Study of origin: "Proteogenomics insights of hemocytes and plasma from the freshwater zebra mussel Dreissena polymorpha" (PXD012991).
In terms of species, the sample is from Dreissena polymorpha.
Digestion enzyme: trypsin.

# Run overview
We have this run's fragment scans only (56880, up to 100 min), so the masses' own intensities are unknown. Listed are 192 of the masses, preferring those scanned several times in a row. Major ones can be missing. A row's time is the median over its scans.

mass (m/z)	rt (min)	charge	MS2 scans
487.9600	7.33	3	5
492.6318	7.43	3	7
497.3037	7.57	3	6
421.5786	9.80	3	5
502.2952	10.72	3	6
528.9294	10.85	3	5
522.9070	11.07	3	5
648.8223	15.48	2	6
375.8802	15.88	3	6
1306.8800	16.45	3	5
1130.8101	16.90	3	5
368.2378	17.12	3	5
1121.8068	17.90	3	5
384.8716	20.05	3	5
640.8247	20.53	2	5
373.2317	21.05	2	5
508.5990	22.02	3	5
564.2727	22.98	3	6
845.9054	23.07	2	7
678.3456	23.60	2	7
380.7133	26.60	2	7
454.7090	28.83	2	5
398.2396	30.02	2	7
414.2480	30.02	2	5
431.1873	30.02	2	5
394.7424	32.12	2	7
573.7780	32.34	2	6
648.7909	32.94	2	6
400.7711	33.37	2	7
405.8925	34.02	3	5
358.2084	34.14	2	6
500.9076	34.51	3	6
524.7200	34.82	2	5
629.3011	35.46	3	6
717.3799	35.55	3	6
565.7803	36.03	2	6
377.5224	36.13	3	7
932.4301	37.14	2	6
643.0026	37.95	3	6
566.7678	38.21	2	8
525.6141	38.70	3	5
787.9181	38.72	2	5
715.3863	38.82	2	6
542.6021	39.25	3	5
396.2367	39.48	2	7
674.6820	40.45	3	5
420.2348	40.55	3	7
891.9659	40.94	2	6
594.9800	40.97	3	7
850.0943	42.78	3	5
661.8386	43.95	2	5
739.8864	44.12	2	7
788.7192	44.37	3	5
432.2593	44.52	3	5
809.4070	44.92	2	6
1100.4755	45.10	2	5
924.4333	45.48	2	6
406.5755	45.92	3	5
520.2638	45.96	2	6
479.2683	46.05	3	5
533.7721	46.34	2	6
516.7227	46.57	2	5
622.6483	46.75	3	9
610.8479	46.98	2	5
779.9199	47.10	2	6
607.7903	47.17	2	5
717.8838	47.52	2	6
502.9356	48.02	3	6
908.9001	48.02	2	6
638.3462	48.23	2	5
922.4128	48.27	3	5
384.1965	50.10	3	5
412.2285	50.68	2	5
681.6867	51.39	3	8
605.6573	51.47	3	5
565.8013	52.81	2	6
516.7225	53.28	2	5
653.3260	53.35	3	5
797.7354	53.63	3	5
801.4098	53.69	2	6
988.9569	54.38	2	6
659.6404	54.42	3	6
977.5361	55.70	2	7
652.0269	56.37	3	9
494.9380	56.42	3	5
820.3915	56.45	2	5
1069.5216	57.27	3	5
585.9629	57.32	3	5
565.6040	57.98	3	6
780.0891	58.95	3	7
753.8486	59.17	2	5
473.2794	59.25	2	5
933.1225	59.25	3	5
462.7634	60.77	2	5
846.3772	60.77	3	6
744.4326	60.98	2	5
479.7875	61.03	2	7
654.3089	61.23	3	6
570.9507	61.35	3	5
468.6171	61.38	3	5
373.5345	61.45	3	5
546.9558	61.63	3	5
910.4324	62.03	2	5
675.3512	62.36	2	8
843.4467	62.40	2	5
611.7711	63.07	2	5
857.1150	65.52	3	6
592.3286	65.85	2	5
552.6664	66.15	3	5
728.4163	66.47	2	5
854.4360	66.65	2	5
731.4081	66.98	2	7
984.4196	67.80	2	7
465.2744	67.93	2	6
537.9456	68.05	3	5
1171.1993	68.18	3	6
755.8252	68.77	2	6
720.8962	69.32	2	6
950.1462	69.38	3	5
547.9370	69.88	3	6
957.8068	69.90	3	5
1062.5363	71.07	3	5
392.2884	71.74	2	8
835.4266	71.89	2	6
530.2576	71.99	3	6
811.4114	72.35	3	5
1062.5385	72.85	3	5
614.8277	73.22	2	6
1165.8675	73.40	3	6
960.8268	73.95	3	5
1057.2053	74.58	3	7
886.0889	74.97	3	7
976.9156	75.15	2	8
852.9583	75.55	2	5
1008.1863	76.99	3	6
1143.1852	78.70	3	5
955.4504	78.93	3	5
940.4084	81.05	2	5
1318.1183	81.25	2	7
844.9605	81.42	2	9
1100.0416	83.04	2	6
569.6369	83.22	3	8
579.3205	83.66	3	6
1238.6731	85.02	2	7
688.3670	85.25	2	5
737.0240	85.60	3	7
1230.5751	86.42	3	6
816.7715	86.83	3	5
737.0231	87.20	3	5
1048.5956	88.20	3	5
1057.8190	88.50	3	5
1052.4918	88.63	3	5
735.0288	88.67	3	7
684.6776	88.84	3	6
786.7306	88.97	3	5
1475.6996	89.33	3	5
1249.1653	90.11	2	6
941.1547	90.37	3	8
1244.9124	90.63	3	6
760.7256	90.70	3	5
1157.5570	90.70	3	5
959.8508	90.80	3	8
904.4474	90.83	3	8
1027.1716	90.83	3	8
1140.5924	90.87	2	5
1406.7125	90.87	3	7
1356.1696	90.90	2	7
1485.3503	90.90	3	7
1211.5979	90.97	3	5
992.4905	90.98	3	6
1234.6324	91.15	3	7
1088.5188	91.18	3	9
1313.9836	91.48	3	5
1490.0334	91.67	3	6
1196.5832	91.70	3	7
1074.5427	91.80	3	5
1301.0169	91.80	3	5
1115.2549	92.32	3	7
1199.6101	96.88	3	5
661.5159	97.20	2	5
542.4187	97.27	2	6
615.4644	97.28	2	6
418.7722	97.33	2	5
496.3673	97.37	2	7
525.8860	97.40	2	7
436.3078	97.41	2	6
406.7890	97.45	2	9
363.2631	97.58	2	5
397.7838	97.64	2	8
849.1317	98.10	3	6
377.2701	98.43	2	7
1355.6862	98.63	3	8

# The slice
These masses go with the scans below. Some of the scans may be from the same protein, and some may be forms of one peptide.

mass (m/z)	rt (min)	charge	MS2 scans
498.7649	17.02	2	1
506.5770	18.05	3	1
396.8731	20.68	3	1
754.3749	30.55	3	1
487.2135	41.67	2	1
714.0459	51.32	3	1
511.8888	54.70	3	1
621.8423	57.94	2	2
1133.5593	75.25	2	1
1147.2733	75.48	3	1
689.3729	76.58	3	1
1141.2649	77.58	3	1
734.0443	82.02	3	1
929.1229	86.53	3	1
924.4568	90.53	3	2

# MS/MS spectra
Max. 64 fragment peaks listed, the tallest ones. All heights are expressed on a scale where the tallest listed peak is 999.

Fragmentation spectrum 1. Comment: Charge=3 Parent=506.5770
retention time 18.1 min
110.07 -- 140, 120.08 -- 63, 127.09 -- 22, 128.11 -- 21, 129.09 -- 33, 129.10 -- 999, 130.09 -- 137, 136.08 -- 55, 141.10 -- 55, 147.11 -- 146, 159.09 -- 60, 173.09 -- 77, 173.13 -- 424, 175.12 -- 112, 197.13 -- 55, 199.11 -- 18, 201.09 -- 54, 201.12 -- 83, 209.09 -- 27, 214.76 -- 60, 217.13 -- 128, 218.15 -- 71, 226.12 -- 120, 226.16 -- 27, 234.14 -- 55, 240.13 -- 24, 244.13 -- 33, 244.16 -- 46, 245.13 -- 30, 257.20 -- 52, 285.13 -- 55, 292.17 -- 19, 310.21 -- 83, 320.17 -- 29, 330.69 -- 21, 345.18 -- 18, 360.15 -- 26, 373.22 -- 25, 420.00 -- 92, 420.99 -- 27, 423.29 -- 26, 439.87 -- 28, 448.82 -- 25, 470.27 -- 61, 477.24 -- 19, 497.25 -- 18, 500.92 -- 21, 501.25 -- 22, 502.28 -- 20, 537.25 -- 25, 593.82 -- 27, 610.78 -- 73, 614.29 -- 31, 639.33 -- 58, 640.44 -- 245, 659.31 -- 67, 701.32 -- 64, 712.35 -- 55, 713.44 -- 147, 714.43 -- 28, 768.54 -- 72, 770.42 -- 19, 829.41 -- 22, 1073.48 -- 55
Ion assignments: 110.07 -> imm(H) | 120.08 -> imm(F) | 129.10 -> y1-H2O | 130.09 -> y1-NH3 | 147.11 -> y1 | 173.09 -> y3-NH3(2+) | 173.13 -> a2 | 201.12 -> b2 | 234.14 -> y2 | 345.18 -> y3-NH3 | 360.15 -> internal-PFD | 439.87 -> y11(3+) | 537.25 -> y9(2+) | 610.78 -> y10(2+) | 614.29 -> y5 | 659.31 -> y11(2+) | 701.32 -> y6 | 829.41 -> y7 | 1073.48 -> y9
Plausible peptides:
* TVPFDEKSHDQSK | 99%

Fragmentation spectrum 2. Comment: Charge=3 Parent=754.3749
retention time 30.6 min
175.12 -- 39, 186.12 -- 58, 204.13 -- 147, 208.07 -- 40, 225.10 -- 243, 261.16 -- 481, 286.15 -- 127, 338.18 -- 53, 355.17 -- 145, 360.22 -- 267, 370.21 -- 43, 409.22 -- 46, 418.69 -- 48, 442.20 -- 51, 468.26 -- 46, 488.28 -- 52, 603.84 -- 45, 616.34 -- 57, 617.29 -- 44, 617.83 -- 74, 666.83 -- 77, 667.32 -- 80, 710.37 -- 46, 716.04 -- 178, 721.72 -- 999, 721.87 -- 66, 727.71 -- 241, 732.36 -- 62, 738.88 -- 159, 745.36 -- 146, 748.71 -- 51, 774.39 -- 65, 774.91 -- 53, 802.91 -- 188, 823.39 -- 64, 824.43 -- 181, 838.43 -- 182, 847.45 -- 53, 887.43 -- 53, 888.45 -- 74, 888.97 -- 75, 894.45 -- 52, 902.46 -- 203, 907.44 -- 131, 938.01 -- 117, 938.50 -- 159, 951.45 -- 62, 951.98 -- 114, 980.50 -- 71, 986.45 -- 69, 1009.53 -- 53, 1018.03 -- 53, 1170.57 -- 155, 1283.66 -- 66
Ion assignments: 186.12 -> y2-H2O | 204.13 -> y2 | 261.16 -> y3 | 286.15 -> b2 | 355.17 -> b3-H3PO4 | 360.22 -> y4 | 418.69 -> b6(2+) | 468.26 -> b4-H3PO4 | 488.28 -> y5 | 616.34 -> y7 | 617.29 -> b11(2+) | 617.83 -> b12-H3PO4(2+) | 666.83 -> b12(2+) | 721.72 -> prec-H3PO4(3+) | 738.88 -> b15-H3PO4(2+) | 802.91 -> b17-H3PO4(2+) | 823.39 -> b16(2+) | 838.43 -> b18-H3PO4(2+) | 902.46 -> b19-H3PO4(2+) | 951.45 -> b19(2+)
Plausible peptides:
* RES[Phospho]LNRPTAGAVGGQAGAQVGGK | 95%

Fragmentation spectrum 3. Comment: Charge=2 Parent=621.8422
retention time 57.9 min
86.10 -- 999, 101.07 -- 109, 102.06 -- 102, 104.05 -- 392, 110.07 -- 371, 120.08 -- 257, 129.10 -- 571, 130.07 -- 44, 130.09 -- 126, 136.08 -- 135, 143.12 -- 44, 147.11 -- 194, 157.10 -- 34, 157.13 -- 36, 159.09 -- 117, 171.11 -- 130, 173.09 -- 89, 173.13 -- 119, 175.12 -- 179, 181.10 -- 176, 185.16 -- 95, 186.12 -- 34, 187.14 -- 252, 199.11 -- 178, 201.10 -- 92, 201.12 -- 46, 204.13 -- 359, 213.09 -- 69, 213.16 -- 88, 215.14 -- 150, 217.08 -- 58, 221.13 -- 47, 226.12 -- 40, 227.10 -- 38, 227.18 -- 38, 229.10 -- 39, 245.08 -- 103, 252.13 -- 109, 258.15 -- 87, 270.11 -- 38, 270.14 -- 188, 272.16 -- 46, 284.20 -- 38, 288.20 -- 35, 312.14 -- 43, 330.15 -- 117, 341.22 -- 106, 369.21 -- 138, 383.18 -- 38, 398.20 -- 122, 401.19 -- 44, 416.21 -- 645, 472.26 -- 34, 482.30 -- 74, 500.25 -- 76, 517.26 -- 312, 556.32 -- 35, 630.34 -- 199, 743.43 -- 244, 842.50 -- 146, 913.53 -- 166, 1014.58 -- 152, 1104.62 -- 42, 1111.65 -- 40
Ion assignments: 86.10 -> imm(L/I) | 104.05 -> imm(M) | 129.10 -> y1-H2O | 130.09 -> y1-NH3 | 143.12 -> internal-AV-CO | 147.11 -> y1 | 171.11 -> internal-AV | 173.09 -> internal-TA | 181.10 -> internal-PT-H2O | 185.16 -> internal-VL-CO | 186.12 -> y2-H2O | 187.14 -> internal-IT-CO | 199.11 -> internal-PT | 201.10 -> a2 | 204.13 -> y2 | 213.09 -> internal-PD | 213.16 -> internal-VL | 215.14 -> internal-IT | 227.18 -> internal-LI | 229.10 -> b2 | 252.13 -> internal-PTA-H2O | 270.14 -> internal-PTA | 272.16 -> internal-TAV | 284.20 -> internal-AVL | 312.14 -> b3-H2O | 330.15 -> b3 | 369.21 -> internal-PTAV | 383.18 -> b4-H2O | 398.20 -> y4-H2O | 401.19 -> b4 | 416.21 -> y4 | 472.26 -> a5 | 482.30 -> internal-PTAVL | 500.25 -> b5 | 517.26 -> y5 | 556.32 -> y11(2+) | 630.34 -> y6 | 743.43 -> y7 | 842.50 -> y8 | 913.53 -> y9 | 1014.58 -> y10 | 1111.65 -> y11
Plausible peptides:
* MPTAVLITPDGK | 99%

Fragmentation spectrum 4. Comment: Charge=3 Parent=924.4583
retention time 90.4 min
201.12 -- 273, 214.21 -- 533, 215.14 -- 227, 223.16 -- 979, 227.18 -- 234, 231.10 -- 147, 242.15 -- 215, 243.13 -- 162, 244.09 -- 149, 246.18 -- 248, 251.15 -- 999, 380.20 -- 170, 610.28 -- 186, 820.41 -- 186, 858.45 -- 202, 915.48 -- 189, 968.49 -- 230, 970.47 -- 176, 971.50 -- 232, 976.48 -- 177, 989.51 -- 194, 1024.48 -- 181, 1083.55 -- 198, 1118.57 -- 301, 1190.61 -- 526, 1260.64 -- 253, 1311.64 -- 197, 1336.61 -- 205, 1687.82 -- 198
Ion assignments: 215.14 -> internal-TI | 223.16 -> a2 | 227.18 -> internal-II | 242.15 -> internal-LQ | 244.09 -> internal-QD | 246.18 -> y2 | 251.15 -> b2 | 380.20 -> b3-H2O | 970.47 -> b9 | 976.48 -> y8 | 1083.55 -> b10 | 1190.61 -> y10 | 1311.64 -> b12
Plausible peptides:
* HLFDGTIDAIIDHMTLMLQDQDVK selected as M+2 | 90%

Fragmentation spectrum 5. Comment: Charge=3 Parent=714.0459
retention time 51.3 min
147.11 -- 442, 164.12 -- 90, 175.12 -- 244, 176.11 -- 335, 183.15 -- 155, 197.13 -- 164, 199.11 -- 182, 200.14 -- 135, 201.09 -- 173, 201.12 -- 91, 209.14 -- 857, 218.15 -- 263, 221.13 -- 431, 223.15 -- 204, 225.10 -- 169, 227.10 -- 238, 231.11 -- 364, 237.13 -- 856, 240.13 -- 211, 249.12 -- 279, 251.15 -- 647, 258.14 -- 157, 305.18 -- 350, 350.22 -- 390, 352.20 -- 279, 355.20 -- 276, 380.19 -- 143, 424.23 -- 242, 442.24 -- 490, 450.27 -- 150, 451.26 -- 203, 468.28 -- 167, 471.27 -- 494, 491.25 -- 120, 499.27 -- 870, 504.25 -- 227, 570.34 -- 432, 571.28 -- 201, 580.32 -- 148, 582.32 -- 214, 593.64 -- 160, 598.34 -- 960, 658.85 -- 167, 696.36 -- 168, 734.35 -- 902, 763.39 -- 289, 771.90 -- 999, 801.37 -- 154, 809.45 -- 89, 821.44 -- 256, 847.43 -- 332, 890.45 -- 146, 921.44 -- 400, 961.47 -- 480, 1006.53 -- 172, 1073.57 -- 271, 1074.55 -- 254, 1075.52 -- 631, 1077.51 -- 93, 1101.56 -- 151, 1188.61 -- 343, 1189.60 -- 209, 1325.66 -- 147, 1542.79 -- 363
Ion assignments: 147.11 -> y1 | 197.13 -> internal-VP | 199.11 -> internal-PE-CO | 200.14 -> y2-H2O | 201.12 -> y2-NH3 | 209.14 -> internal-HV-CO | 218.15 -> y2 | 221.13 -> a2 | 223.15 -> internal-LH-CO | 225.10 -> internal-HS | 227.10 -> internal-PE | 231.11 -> b2-H2O | 237.13 -> internal-HV | 240.13 -> internal-EK-H2O | 249.12 -> b2 | 251.15 -> internal-LH | 258.14 -> internal-EK | 305.18 -> y3 | 350.22 -> internal-LHV | 352.20 -> internal-TLH | 355.20 -> internal-PEK | 442.24 -> y4 | 451.26 -> internal-TLHV | 468.28 -> internal-PEKL | 471.27 -> a4 | 499.27 -> b4 | 570.34 -> a5 | 571.28 -> y5 | 580.32 -> b5-H2O | 593.64 -> y15(3+) | 598.34 -> b5 | 658.85 -> y11(2+) | 734.35 -> y6 | 763.39 -> y13-NH3(2+) | 771.90 -> y13(2+) | 821.44 -> y14(2+) | 847.43 -> y7 | 961.47 -> y8 | 1075.52 -> y9 | 1188.61 -> y10 | 1542.79 -> y13
Plausible peptides:
* FTLHVPEKLNNIYEHSAK | 99%

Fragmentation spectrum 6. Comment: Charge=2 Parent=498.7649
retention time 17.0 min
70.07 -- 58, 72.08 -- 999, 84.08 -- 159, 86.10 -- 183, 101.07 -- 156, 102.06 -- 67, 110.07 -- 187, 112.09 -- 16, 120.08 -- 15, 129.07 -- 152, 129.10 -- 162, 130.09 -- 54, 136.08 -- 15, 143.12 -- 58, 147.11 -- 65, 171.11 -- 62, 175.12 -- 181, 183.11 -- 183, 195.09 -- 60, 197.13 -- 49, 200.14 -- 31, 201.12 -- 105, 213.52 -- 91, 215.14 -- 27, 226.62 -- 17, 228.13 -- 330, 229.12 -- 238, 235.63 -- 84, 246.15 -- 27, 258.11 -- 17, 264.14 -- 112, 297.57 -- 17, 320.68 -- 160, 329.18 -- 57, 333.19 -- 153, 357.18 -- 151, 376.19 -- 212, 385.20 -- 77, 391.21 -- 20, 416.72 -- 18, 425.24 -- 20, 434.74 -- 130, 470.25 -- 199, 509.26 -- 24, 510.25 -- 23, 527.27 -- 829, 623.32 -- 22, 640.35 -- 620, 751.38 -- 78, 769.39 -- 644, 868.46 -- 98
Ion assignments: 72.08 -> imm(V) | 86.10 -> imm(L/I) | 101.07 -> a2 | 102.06 -> imm(E) | 110.07 -> imm(H) | 112.09 -> imm(R-NH3) | 129.07 -> b2 | 143.12 -> internal-AV-CO | 171.11 -> internal-AV | 175.12 -> y1 | 195.09 -> internal-GH | 200.14 -> a3 | 201.12 -> internal-VE-CO | 228.13 -> b3 | 229.12 -> internal-VE | 246.15 -> y2 | 264.14 -> y5(2+) | 320.68 -> y6(2+) | 329.18 -> a4 | 333.19 -> y3 | 357.18 -> b4 | 376.19 -> b8(2+) | 385.20 -> y7(2+) | 434.74 -> y8(2+) | 470.25 -> y4 | 509.26 -> y5-H2O | 527.27 -> y5 | 623.32 -> y6-NH3 | 640.35 -> y6 | 751.38 -> b8 | 769.39 -> y7 | 868.46 -> y8
Plausible peptides:
* GAVELGHSAR | 99%

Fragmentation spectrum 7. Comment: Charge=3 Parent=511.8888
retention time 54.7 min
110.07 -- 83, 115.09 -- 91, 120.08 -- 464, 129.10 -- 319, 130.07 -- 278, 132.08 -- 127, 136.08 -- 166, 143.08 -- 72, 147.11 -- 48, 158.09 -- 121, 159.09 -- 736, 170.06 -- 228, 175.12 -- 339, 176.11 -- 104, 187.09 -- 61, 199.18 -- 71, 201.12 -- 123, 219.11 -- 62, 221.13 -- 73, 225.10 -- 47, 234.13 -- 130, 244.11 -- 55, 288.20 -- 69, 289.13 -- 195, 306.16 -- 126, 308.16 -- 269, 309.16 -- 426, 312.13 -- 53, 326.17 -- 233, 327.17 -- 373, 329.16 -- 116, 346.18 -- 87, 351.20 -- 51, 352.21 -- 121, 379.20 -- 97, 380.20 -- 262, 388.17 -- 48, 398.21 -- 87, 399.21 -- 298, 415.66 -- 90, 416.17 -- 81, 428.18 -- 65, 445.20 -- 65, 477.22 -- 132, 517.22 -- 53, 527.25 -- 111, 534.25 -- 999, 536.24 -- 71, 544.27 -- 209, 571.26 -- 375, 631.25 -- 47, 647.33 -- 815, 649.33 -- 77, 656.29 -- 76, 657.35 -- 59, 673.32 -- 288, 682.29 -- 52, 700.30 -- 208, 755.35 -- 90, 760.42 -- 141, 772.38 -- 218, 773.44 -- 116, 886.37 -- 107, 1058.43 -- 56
Ion assignments: 110.07 -> imm(H) | 120.08 -> imm(F) | 158.09 -> y1-NH3 | 159.09 -> imm(W) | 175.12 -> y1 | 306.16 -> a2 | 399.21 -> y3 | 571.26 -> y5 | 682.29 -> y6-H2O | 700.30 -> y6 | 1058.43 -> y9
Plausible peptides:
* WFAAGDWEGDSHR | 99%
Another precursor seems to contribute: DIKSDNVLLGMNGR (3+, m/z 511.27): 346.18 -> y3 | 477.22 -> y4 | 534.25 -> y5 | 647.33 -> y6 | 673.32 -> b6 | 760.42 -> y7 | 772.38 -> b7

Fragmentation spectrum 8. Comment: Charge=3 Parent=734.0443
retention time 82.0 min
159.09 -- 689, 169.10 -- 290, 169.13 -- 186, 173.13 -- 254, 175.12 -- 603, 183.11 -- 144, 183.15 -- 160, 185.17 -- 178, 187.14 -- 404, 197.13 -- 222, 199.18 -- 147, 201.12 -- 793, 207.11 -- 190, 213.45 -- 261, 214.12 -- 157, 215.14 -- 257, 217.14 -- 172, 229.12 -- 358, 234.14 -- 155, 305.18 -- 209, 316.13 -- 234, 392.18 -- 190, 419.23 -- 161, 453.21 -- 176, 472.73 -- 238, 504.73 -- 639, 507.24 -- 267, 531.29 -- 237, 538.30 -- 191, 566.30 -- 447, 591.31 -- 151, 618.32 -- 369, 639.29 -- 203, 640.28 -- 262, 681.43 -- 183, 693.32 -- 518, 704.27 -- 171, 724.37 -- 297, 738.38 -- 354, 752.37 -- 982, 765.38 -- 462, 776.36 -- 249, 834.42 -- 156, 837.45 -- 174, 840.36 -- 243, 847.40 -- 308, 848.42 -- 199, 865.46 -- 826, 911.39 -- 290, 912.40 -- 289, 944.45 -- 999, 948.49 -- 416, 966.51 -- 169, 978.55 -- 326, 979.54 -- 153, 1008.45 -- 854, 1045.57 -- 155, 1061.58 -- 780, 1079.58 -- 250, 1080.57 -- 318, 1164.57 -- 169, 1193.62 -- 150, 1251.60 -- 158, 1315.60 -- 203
Ion assignments: 159.09 -> imm(W) | 169.10 -> internal-PA | 173.13 -> a2 | 183.11 -> b2-H2O | 187.14 -> internal-LT-CO | 197.13 -> internal-LT-H2O | 201.12 -> b2 | 215.14 -> internal-LT | 229.12 -> internal-DI | 234.14 -> y2 | 305.18 -> y3 | 316.13 -> internal-PAM[Oxidation] | 453.21 -> internal-SDIH | 472.73 -> y9-CH4SO(2+) | 504.73 -> y9(2+) | 507.24 -> y5 | 531.29 -> b9-H2O(2+) | 538.30 -> a5 | 566.30 -> b5 | 693.32 -> y6 | 704.27 -> internal-PAM[Oxidation]WSD | 752.37 -> b6 | 776.36 -> y7-CH4SO | 840.36 -> y7 | 847.40 -> y8-CH4SO | 865.46 -> b7 | 911.39 -> y8 | 944.45 -> y9-CH4SO | 948.49 -> b16(2+) | 978.55 -> b8 | 1008.45 -> y9 | 1061.58 -> b9-H2O | 1079.58 -> b9
Plausible peptides:
* ISDIHWILTIPAM[Oxidation]WSDASK | 99%

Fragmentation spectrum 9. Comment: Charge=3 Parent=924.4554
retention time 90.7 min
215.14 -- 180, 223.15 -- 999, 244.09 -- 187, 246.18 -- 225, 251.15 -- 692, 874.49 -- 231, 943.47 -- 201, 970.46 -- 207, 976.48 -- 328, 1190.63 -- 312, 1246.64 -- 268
Ion assignments: 215.14 -> internal-TI | 223.15 -> a2 | 244.09 -> internal-QD | 246.18 -> y2 | 251.15 -> b2 | 970.46 -> b9 | 976.48 -> y8
Plausible peptides:
* HLFDGTIDAIIDHMTLMLQDQDVK selected as M+2 | 55%

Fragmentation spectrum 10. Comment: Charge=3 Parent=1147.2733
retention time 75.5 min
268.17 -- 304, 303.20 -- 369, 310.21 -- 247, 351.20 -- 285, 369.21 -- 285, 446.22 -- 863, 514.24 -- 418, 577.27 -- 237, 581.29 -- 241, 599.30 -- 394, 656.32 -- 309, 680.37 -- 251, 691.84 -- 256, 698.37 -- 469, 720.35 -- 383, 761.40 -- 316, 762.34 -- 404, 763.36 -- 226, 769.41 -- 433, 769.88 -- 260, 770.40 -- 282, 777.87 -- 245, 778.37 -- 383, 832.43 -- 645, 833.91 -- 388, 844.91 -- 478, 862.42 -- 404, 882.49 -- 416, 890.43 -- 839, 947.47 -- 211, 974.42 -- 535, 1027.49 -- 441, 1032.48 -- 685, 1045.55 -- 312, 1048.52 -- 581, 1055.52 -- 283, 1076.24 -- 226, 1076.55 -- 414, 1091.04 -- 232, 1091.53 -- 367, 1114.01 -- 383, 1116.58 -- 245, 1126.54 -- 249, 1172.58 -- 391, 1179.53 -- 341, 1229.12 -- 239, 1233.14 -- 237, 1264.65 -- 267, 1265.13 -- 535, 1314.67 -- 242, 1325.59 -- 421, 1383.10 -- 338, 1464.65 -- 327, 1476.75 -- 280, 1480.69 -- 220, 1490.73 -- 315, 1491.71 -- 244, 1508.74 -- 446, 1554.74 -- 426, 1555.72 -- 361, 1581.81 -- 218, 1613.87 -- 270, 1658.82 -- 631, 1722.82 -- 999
Ion assignments: 268.17 -> internal-PLG | 303.20 -> y3 | 310.21 -> b3 | 369.21 -> internal-PLGT | 720.35 -> y13-H2O(2+) | 761.40 -> y7 | 777.87 -> y14(2+) | 778.37 -> y14(2+) iso1 | 832.43 -> y8 | 947.47 -> y9 | 1048.52 -> y10 | 1055.52 -> y20(2+) | 1091.04 -> y21(2+) | 1172.58 -> y22(2+) | 1229.12 -> y23(2+) | 1264.65 -> y24(2+) | 1490.73 -> y14-CH4SO | 1554.74 -> y14 | 1658.82 -> y16-CH4SO | 1722.82 -> y16
Plausible peptides:
* VLPLGTTEVALYATSAKPAPM[Oxidation]YVTDAGC[Carbamidomethyl]QIVGK selected as M+2 | 90%

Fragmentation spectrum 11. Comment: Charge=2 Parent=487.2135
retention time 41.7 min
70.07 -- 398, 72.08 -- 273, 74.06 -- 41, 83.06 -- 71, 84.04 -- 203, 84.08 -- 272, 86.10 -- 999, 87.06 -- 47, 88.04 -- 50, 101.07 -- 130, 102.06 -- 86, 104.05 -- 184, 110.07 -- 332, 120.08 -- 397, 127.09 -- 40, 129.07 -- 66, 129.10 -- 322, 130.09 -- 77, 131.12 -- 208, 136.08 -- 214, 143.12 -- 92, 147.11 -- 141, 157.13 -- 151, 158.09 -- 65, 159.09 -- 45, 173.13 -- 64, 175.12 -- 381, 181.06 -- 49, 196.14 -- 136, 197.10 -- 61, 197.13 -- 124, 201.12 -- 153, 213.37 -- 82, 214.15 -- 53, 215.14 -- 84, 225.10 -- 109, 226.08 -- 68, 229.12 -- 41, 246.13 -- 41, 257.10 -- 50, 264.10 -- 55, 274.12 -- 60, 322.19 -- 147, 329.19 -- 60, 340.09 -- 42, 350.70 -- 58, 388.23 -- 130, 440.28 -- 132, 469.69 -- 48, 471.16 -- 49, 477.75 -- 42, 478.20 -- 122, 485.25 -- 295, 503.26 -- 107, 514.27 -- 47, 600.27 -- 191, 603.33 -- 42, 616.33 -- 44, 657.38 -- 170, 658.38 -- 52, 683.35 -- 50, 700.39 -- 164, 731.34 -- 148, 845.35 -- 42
Ion assignments: 84.04 -> imm(Q-NH3) | 87.06 -> imm(N) | 88.04 -> imm(D) | 101.07 -> a1 | 104.05 -> imm(M) | 120.08 -> imm(F) | 136.08 -> imm(Y) | 158.09 -> y1-NH3 | 175.12 -> y1 | 225.10 -> b2-H2O | 226.08 -> b2-NH3 | 322.19 -> y2 | 471.16 -> b4-H2O | 478.20 -> prec-H2O(2+) | 485.25 -> y3 | 600.27 -> y4 | 845.35 -> y6
Plausible peptides:
* QNMDYFR | 99%

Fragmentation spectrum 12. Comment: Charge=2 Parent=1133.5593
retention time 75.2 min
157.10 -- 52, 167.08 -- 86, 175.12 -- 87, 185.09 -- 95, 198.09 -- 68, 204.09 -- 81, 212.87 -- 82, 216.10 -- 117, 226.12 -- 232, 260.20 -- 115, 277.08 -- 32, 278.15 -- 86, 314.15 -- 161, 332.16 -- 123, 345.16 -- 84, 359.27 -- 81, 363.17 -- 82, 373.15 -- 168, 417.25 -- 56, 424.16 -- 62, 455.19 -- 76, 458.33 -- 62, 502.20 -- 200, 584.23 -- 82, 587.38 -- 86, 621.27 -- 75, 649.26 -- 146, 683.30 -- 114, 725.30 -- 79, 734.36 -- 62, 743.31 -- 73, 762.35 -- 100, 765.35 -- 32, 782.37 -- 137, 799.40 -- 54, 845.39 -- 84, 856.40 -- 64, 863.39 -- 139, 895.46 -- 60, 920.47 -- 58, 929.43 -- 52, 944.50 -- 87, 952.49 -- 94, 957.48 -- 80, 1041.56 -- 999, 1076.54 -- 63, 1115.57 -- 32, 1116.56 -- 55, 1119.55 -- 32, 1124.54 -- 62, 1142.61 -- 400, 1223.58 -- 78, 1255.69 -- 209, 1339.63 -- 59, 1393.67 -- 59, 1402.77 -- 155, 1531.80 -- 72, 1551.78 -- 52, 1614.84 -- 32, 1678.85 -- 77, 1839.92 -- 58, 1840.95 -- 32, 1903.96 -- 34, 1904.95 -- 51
Ion assignments: 198.09 -> b2-H2O | 216.10 -> b2 | 226.12 -> internal-PQ | 260.20 -> y2 | 277.08 -> internal-M[Oxidation]E | 345.16 -> b3-H2O | 359.27 -> y3 | 363.17 -> b3 | 373.15 -> internal-PQM[Oxidation] | 424.16 -> internal-M[Oxidation]EF | 455.19 -> internal-PGNAD | 458.33 -> y4 | 502.20 -> internal-PQM[Oxidation]E | 584.23 -> internal-PGNADE | 587.38 -> y5 | 649.26 -> internal-PQM[Oxidation]EF | 762.35 -> internal-PQM[Oxidation]EFL | 920.47 -> y17-CH4SO(2+) | 944.50 -> y9 | 952.49 -> y17(2+) | 1041.56 -> y10 | 1076.54 -> y19(2+) | 1124.54 -> prec-H2O(2+) | 1142.61 -> y11 | 1255.69 -> y12 | 1402.77 -> y13 | 1531.80 -> y14 | 1614.84 -> y15-CH4SO | 1903.96 -> y17
Plausible peptides:
* NTFPQM[Oxidation]EFLTPGNADEVVLK | 99%

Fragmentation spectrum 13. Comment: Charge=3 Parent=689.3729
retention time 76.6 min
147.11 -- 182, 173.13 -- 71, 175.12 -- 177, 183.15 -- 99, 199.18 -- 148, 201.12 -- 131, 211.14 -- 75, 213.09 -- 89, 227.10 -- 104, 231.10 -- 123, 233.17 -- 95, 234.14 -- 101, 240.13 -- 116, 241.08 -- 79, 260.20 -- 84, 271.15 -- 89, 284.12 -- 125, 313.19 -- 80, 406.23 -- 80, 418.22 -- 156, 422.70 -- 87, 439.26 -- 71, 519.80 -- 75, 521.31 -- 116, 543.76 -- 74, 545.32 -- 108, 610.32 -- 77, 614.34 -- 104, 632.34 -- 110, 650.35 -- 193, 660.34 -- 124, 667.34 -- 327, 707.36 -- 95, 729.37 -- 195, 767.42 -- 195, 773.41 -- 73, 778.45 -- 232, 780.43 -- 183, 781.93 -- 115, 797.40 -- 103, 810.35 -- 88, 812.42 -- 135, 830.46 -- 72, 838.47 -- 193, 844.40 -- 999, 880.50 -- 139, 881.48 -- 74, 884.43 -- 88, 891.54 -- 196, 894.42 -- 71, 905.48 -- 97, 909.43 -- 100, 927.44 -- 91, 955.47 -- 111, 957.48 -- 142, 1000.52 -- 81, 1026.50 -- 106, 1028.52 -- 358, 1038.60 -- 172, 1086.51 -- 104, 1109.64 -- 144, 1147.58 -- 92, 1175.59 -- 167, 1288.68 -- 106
Ion assignments: 147.11 -> y1 | 260.20 -> y2 | 271.15 -> b2 | 418.22 -> b3 | 422.70 -> b7(2+) | 519.80 -> y8(2+) | 521.31 -> y4 | 614.34 -> b5 | 632.34 -> y5-H2O | 650.35 -> y5 | 729.37 -> b6 | 767.42 -> y13-H2O(2+) | 773.41 -> b13(2+) | 778.45 -> y6 | 844.40 -> b7 | 891.54 -> y7 | 957.48 -> b8 | 1000.52 -> a9 | 1028.52 -> b9 | 1038.60 -> y8 | 1109.64 -> y9 | 1175.59 -> b10 | 1288.68 -> b11
Plausible peptides:
* NRFPVDDIAFLKEFNIK | 99%

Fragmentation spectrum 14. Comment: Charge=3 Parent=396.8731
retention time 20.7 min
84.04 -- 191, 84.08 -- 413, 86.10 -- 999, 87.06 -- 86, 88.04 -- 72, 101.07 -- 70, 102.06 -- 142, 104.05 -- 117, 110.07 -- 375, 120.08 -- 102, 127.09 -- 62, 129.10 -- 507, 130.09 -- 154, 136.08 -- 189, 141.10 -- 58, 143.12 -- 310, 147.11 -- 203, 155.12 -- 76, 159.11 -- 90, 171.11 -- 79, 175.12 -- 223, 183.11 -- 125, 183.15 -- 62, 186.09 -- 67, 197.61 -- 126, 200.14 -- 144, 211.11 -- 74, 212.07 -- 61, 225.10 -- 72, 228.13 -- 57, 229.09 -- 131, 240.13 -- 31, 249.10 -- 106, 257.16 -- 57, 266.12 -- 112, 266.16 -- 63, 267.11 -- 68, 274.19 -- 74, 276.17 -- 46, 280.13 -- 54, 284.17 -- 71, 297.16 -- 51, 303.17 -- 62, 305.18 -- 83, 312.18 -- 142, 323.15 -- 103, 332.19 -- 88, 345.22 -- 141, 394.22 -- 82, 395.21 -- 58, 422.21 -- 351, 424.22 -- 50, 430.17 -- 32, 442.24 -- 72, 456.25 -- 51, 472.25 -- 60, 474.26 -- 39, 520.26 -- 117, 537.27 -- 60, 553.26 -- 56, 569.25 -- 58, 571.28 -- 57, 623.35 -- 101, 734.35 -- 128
Relative to scan 5, this peptide measures about 951.52 Da lighter. The peaks in common include that scan's y1, y3, y4, y5 and y6.
Ion assignments: 84.04 -> imm(E-H2O) | 84.08 -> imm(K-NH3) | 86.10 -> imm(L/I) | 87.06 -> imm(N) | 102.06 -> imm(E) | 110.07 -> imm(H) | 129.10 -> y1-H2O | 130.09 -> y1-NH3 | 136.08 -> imm(Y) | 147.11 -> y1 | 200.14 -> a2 | 211.11 -> b2-NH3 | 228.13 -> b2 | 305.18 -> y3 | 430.17 -> internal-YEH | 442.24 -> y4 | 571.28 -> y5 | 734.35 -> y6
Plausible peptides:
* LNNIYEHSAK | 99%

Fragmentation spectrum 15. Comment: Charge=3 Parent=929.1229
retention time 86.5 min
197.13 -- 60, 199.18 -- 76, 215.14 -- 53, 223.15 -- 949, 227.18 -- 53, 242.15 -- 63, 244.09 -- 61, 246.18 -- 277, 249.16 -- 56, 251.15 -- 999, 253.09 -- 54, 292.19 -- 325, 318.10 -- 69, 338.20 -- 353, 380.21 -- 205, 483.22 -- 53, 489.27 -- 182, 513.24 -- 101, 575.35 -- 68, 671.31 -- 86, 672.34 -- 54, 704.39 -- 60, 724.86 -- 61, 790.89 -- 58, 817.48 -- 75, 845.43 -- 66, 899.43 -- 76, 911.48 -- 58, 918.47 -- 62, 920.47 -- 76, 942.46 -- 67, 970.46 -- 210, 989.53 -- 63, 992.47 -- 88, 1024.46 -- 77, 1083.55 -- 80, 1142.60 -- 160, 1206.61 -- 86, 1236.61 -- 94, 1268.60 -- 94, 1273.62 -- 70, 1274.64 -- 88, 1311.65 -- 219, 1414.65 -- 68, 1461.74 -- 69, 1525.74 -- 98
Ion assignments: 197.13 -> internal-TI-H2O | 199.18 -> internal-II-CO | 215.14 -> internal-TI | 223.15 -> a2 | 227.18 -> internal-II | 242.15 -> internal-LQ | 244.09 -> internal-QD | 246.18 -> y2 | 251.15 -> b2 | 253.09 -> internal-DH | 380.21 -> b3-H2O | 489.27 -> y4 | 513.24 -> b4 | 671.31 -> b6 | 724.86 -> b13(2+) | 845.43 -> y7 | 899.43 -> b8 | 970.46 -> b9 | 992.47 -> y8 | 1083.55 -> b10 | 1142.60 -> y10-CH4SO | 1206.61 -> y10 | 1311.65 -> b12 | 1525.74 -> y13-CH4SO
Plausible peptides:
* HLFDGTIDAIIDHMTLM[Oxidation]LQDQDVK | 98%

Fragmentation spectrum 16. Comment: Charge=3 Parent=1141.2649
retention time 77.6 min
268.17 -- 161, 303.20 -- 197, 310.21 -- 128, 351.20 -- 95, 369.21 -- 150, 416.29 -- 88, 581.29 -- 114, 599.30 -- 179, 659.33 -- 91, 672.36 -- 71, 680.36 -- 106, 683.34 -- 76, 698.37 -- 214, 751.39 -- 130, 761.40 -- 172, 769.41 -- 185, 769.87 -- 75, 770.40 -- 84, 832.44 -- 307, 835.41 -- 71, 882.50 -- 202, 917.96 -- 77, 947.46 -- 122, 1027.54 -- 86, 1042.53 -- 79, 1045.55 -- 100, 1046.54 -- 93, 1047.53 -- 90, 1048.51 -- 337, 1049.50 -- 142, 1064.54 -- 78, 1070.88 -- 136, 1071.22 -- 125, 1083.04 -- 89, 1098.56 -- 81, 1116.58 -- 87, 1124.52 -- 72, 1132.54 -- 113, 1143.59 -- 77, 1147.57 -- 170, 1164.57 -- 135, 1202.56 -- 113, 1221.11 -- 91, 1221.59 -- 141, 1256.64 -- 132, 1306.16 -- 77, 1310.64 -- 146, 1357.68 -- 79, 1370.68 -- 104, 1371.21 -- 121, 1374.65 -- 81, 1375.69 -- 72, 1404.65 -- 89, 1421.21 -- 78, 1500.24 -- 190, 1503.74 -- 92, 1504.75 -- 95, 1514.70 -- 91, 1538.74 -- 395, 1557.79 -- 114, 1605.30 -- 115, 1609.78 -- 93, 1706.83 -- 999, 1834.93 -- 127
Ion assignments: 268.17 -> internal-PLG | 303.20 -> y3 | 310.21 -> b3 | 369.21 -> internal-PLGT | 416.29 -> y4 | 599.30 -> internal-PLGTTE | 659.33 -> internal-PAPMYV | 761.40 -> y7 | 769.87 -> y14(2+) | 832.44 -> y8 | 917.96 -> y17(2+) | 947.46 -> y9 | 1047.53 -> y20(2+) | 1048.51 -> y10 | 1083.04 -> y21(2+) | 1147.57 -> y11 | 1164.57 -> y22(2+) | 1221.11 -> y23(2+) | 1256.64 -> y24(2+) | 1306.16 -> y25(2+) | 1310.64 -> y12 | 1370.68 -> y26(2+) | 1421.21 -> y27(2+) | 1500.24 -> y29(2+) | 1503.74 -> b29(2+) | 1538.74 -> y14 | 1605.30 -> y31(2+) | 1609.78 -> y15 | 1706.83 -> y16 | 1834.93 -> y17
Plausible peptides:
* VLPLGTTEVALYATSAKPAPMYVTDAGC[Carbamidomethyl]QIVGK | 99%

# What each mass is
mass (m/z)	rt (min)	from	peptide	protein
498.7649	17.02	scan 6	GAVELGHSAR	Uncharacterized protein (A0A9D4KIX5)
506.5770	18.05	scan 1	TVPFDEKSHDQSK	Uncharacterized protein (A0A9D4KIX5)
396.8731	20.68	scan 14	LNNIYEHSAK	Uncharacterized protein (A0A9D4KIX5)
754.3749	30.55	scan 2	RES[Phospho]LNRPTAGAVGGQAGAQVGGK	Tyrosine-protein kinase (A0A9D3YB46)
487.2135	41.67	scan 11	QNMDYFR	Tyrosine-protein kinase (A0A9D3YB46)
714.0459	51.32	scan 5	FTLHVPEKLNNIYEHSAK	Uncharacterized protein (A0A9D4KIX5)
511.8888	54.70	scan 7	WFAAGDWEGDSHR	Tyrosine-protein kinase (A0A9D3YB46)
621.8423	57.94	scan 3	MPTAVLITPDGK	Uncharacterized protein (A0A9D4KIX5)
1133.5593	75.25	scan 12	NTFPQM[Oxidation]EFLTPGNADEVVLK	Uncharacterized protein (A0A9D4KIX5)
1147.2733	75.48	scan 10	VLPLGTTEVALYATSAKPAPM[Oxidation]YVTDAGC[Carbamidomethyl]QIVGK selected as M+2	Uncharacterized protein (A0A9D4KIX5)
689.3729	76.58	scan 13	NRFPVDDIAFLKEFNIK	Uncharacterized protein (A0A9D4KIX5)
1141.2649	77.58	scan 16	VLPLGTTEVALYATSAKPAPMYVTDAGC[Carbamidomethyl]QIVGK	Uncharacterized protein (A0A9D4KIX5)
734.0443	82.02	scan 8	ISDIHWILTIPAM[Oxidation]WSDASK	Uncharacterized protein (A0A9D4KIX5)
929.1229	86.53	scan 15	HLFDGTIDAIIDHMTLM[Oxidation]LQDQDVK	Uncharacterized protein (A0A9D4KIX5)
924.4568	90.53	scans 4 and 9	HLFDGTIDAIIDHMTLMLQDQDVK selected as M+2	Uncharacterized protein (A0A9D4KIX5)

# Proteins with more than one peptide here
- Scans 1, 3, 4, 5, 6, 8, 10, 12, 13, 14, 15 and 16: 10 peptides of Uncharacterized protein (DPMN_114153, A0A9D4KIX5). These scans cover residues 41-52, 139-157, 270-286, 298-315, 347-370, 393-422, 438-450 and 484-516 of its 565 residues. Scan 9 may belong here too.
- Scans 2, 7 and 11: 3 peptides of Tyrosine-protein kinase (DPMN_084088, A0A9D3YB46). These scans cover residues 278-284, 316-338 and 352-364 of its 567 residues.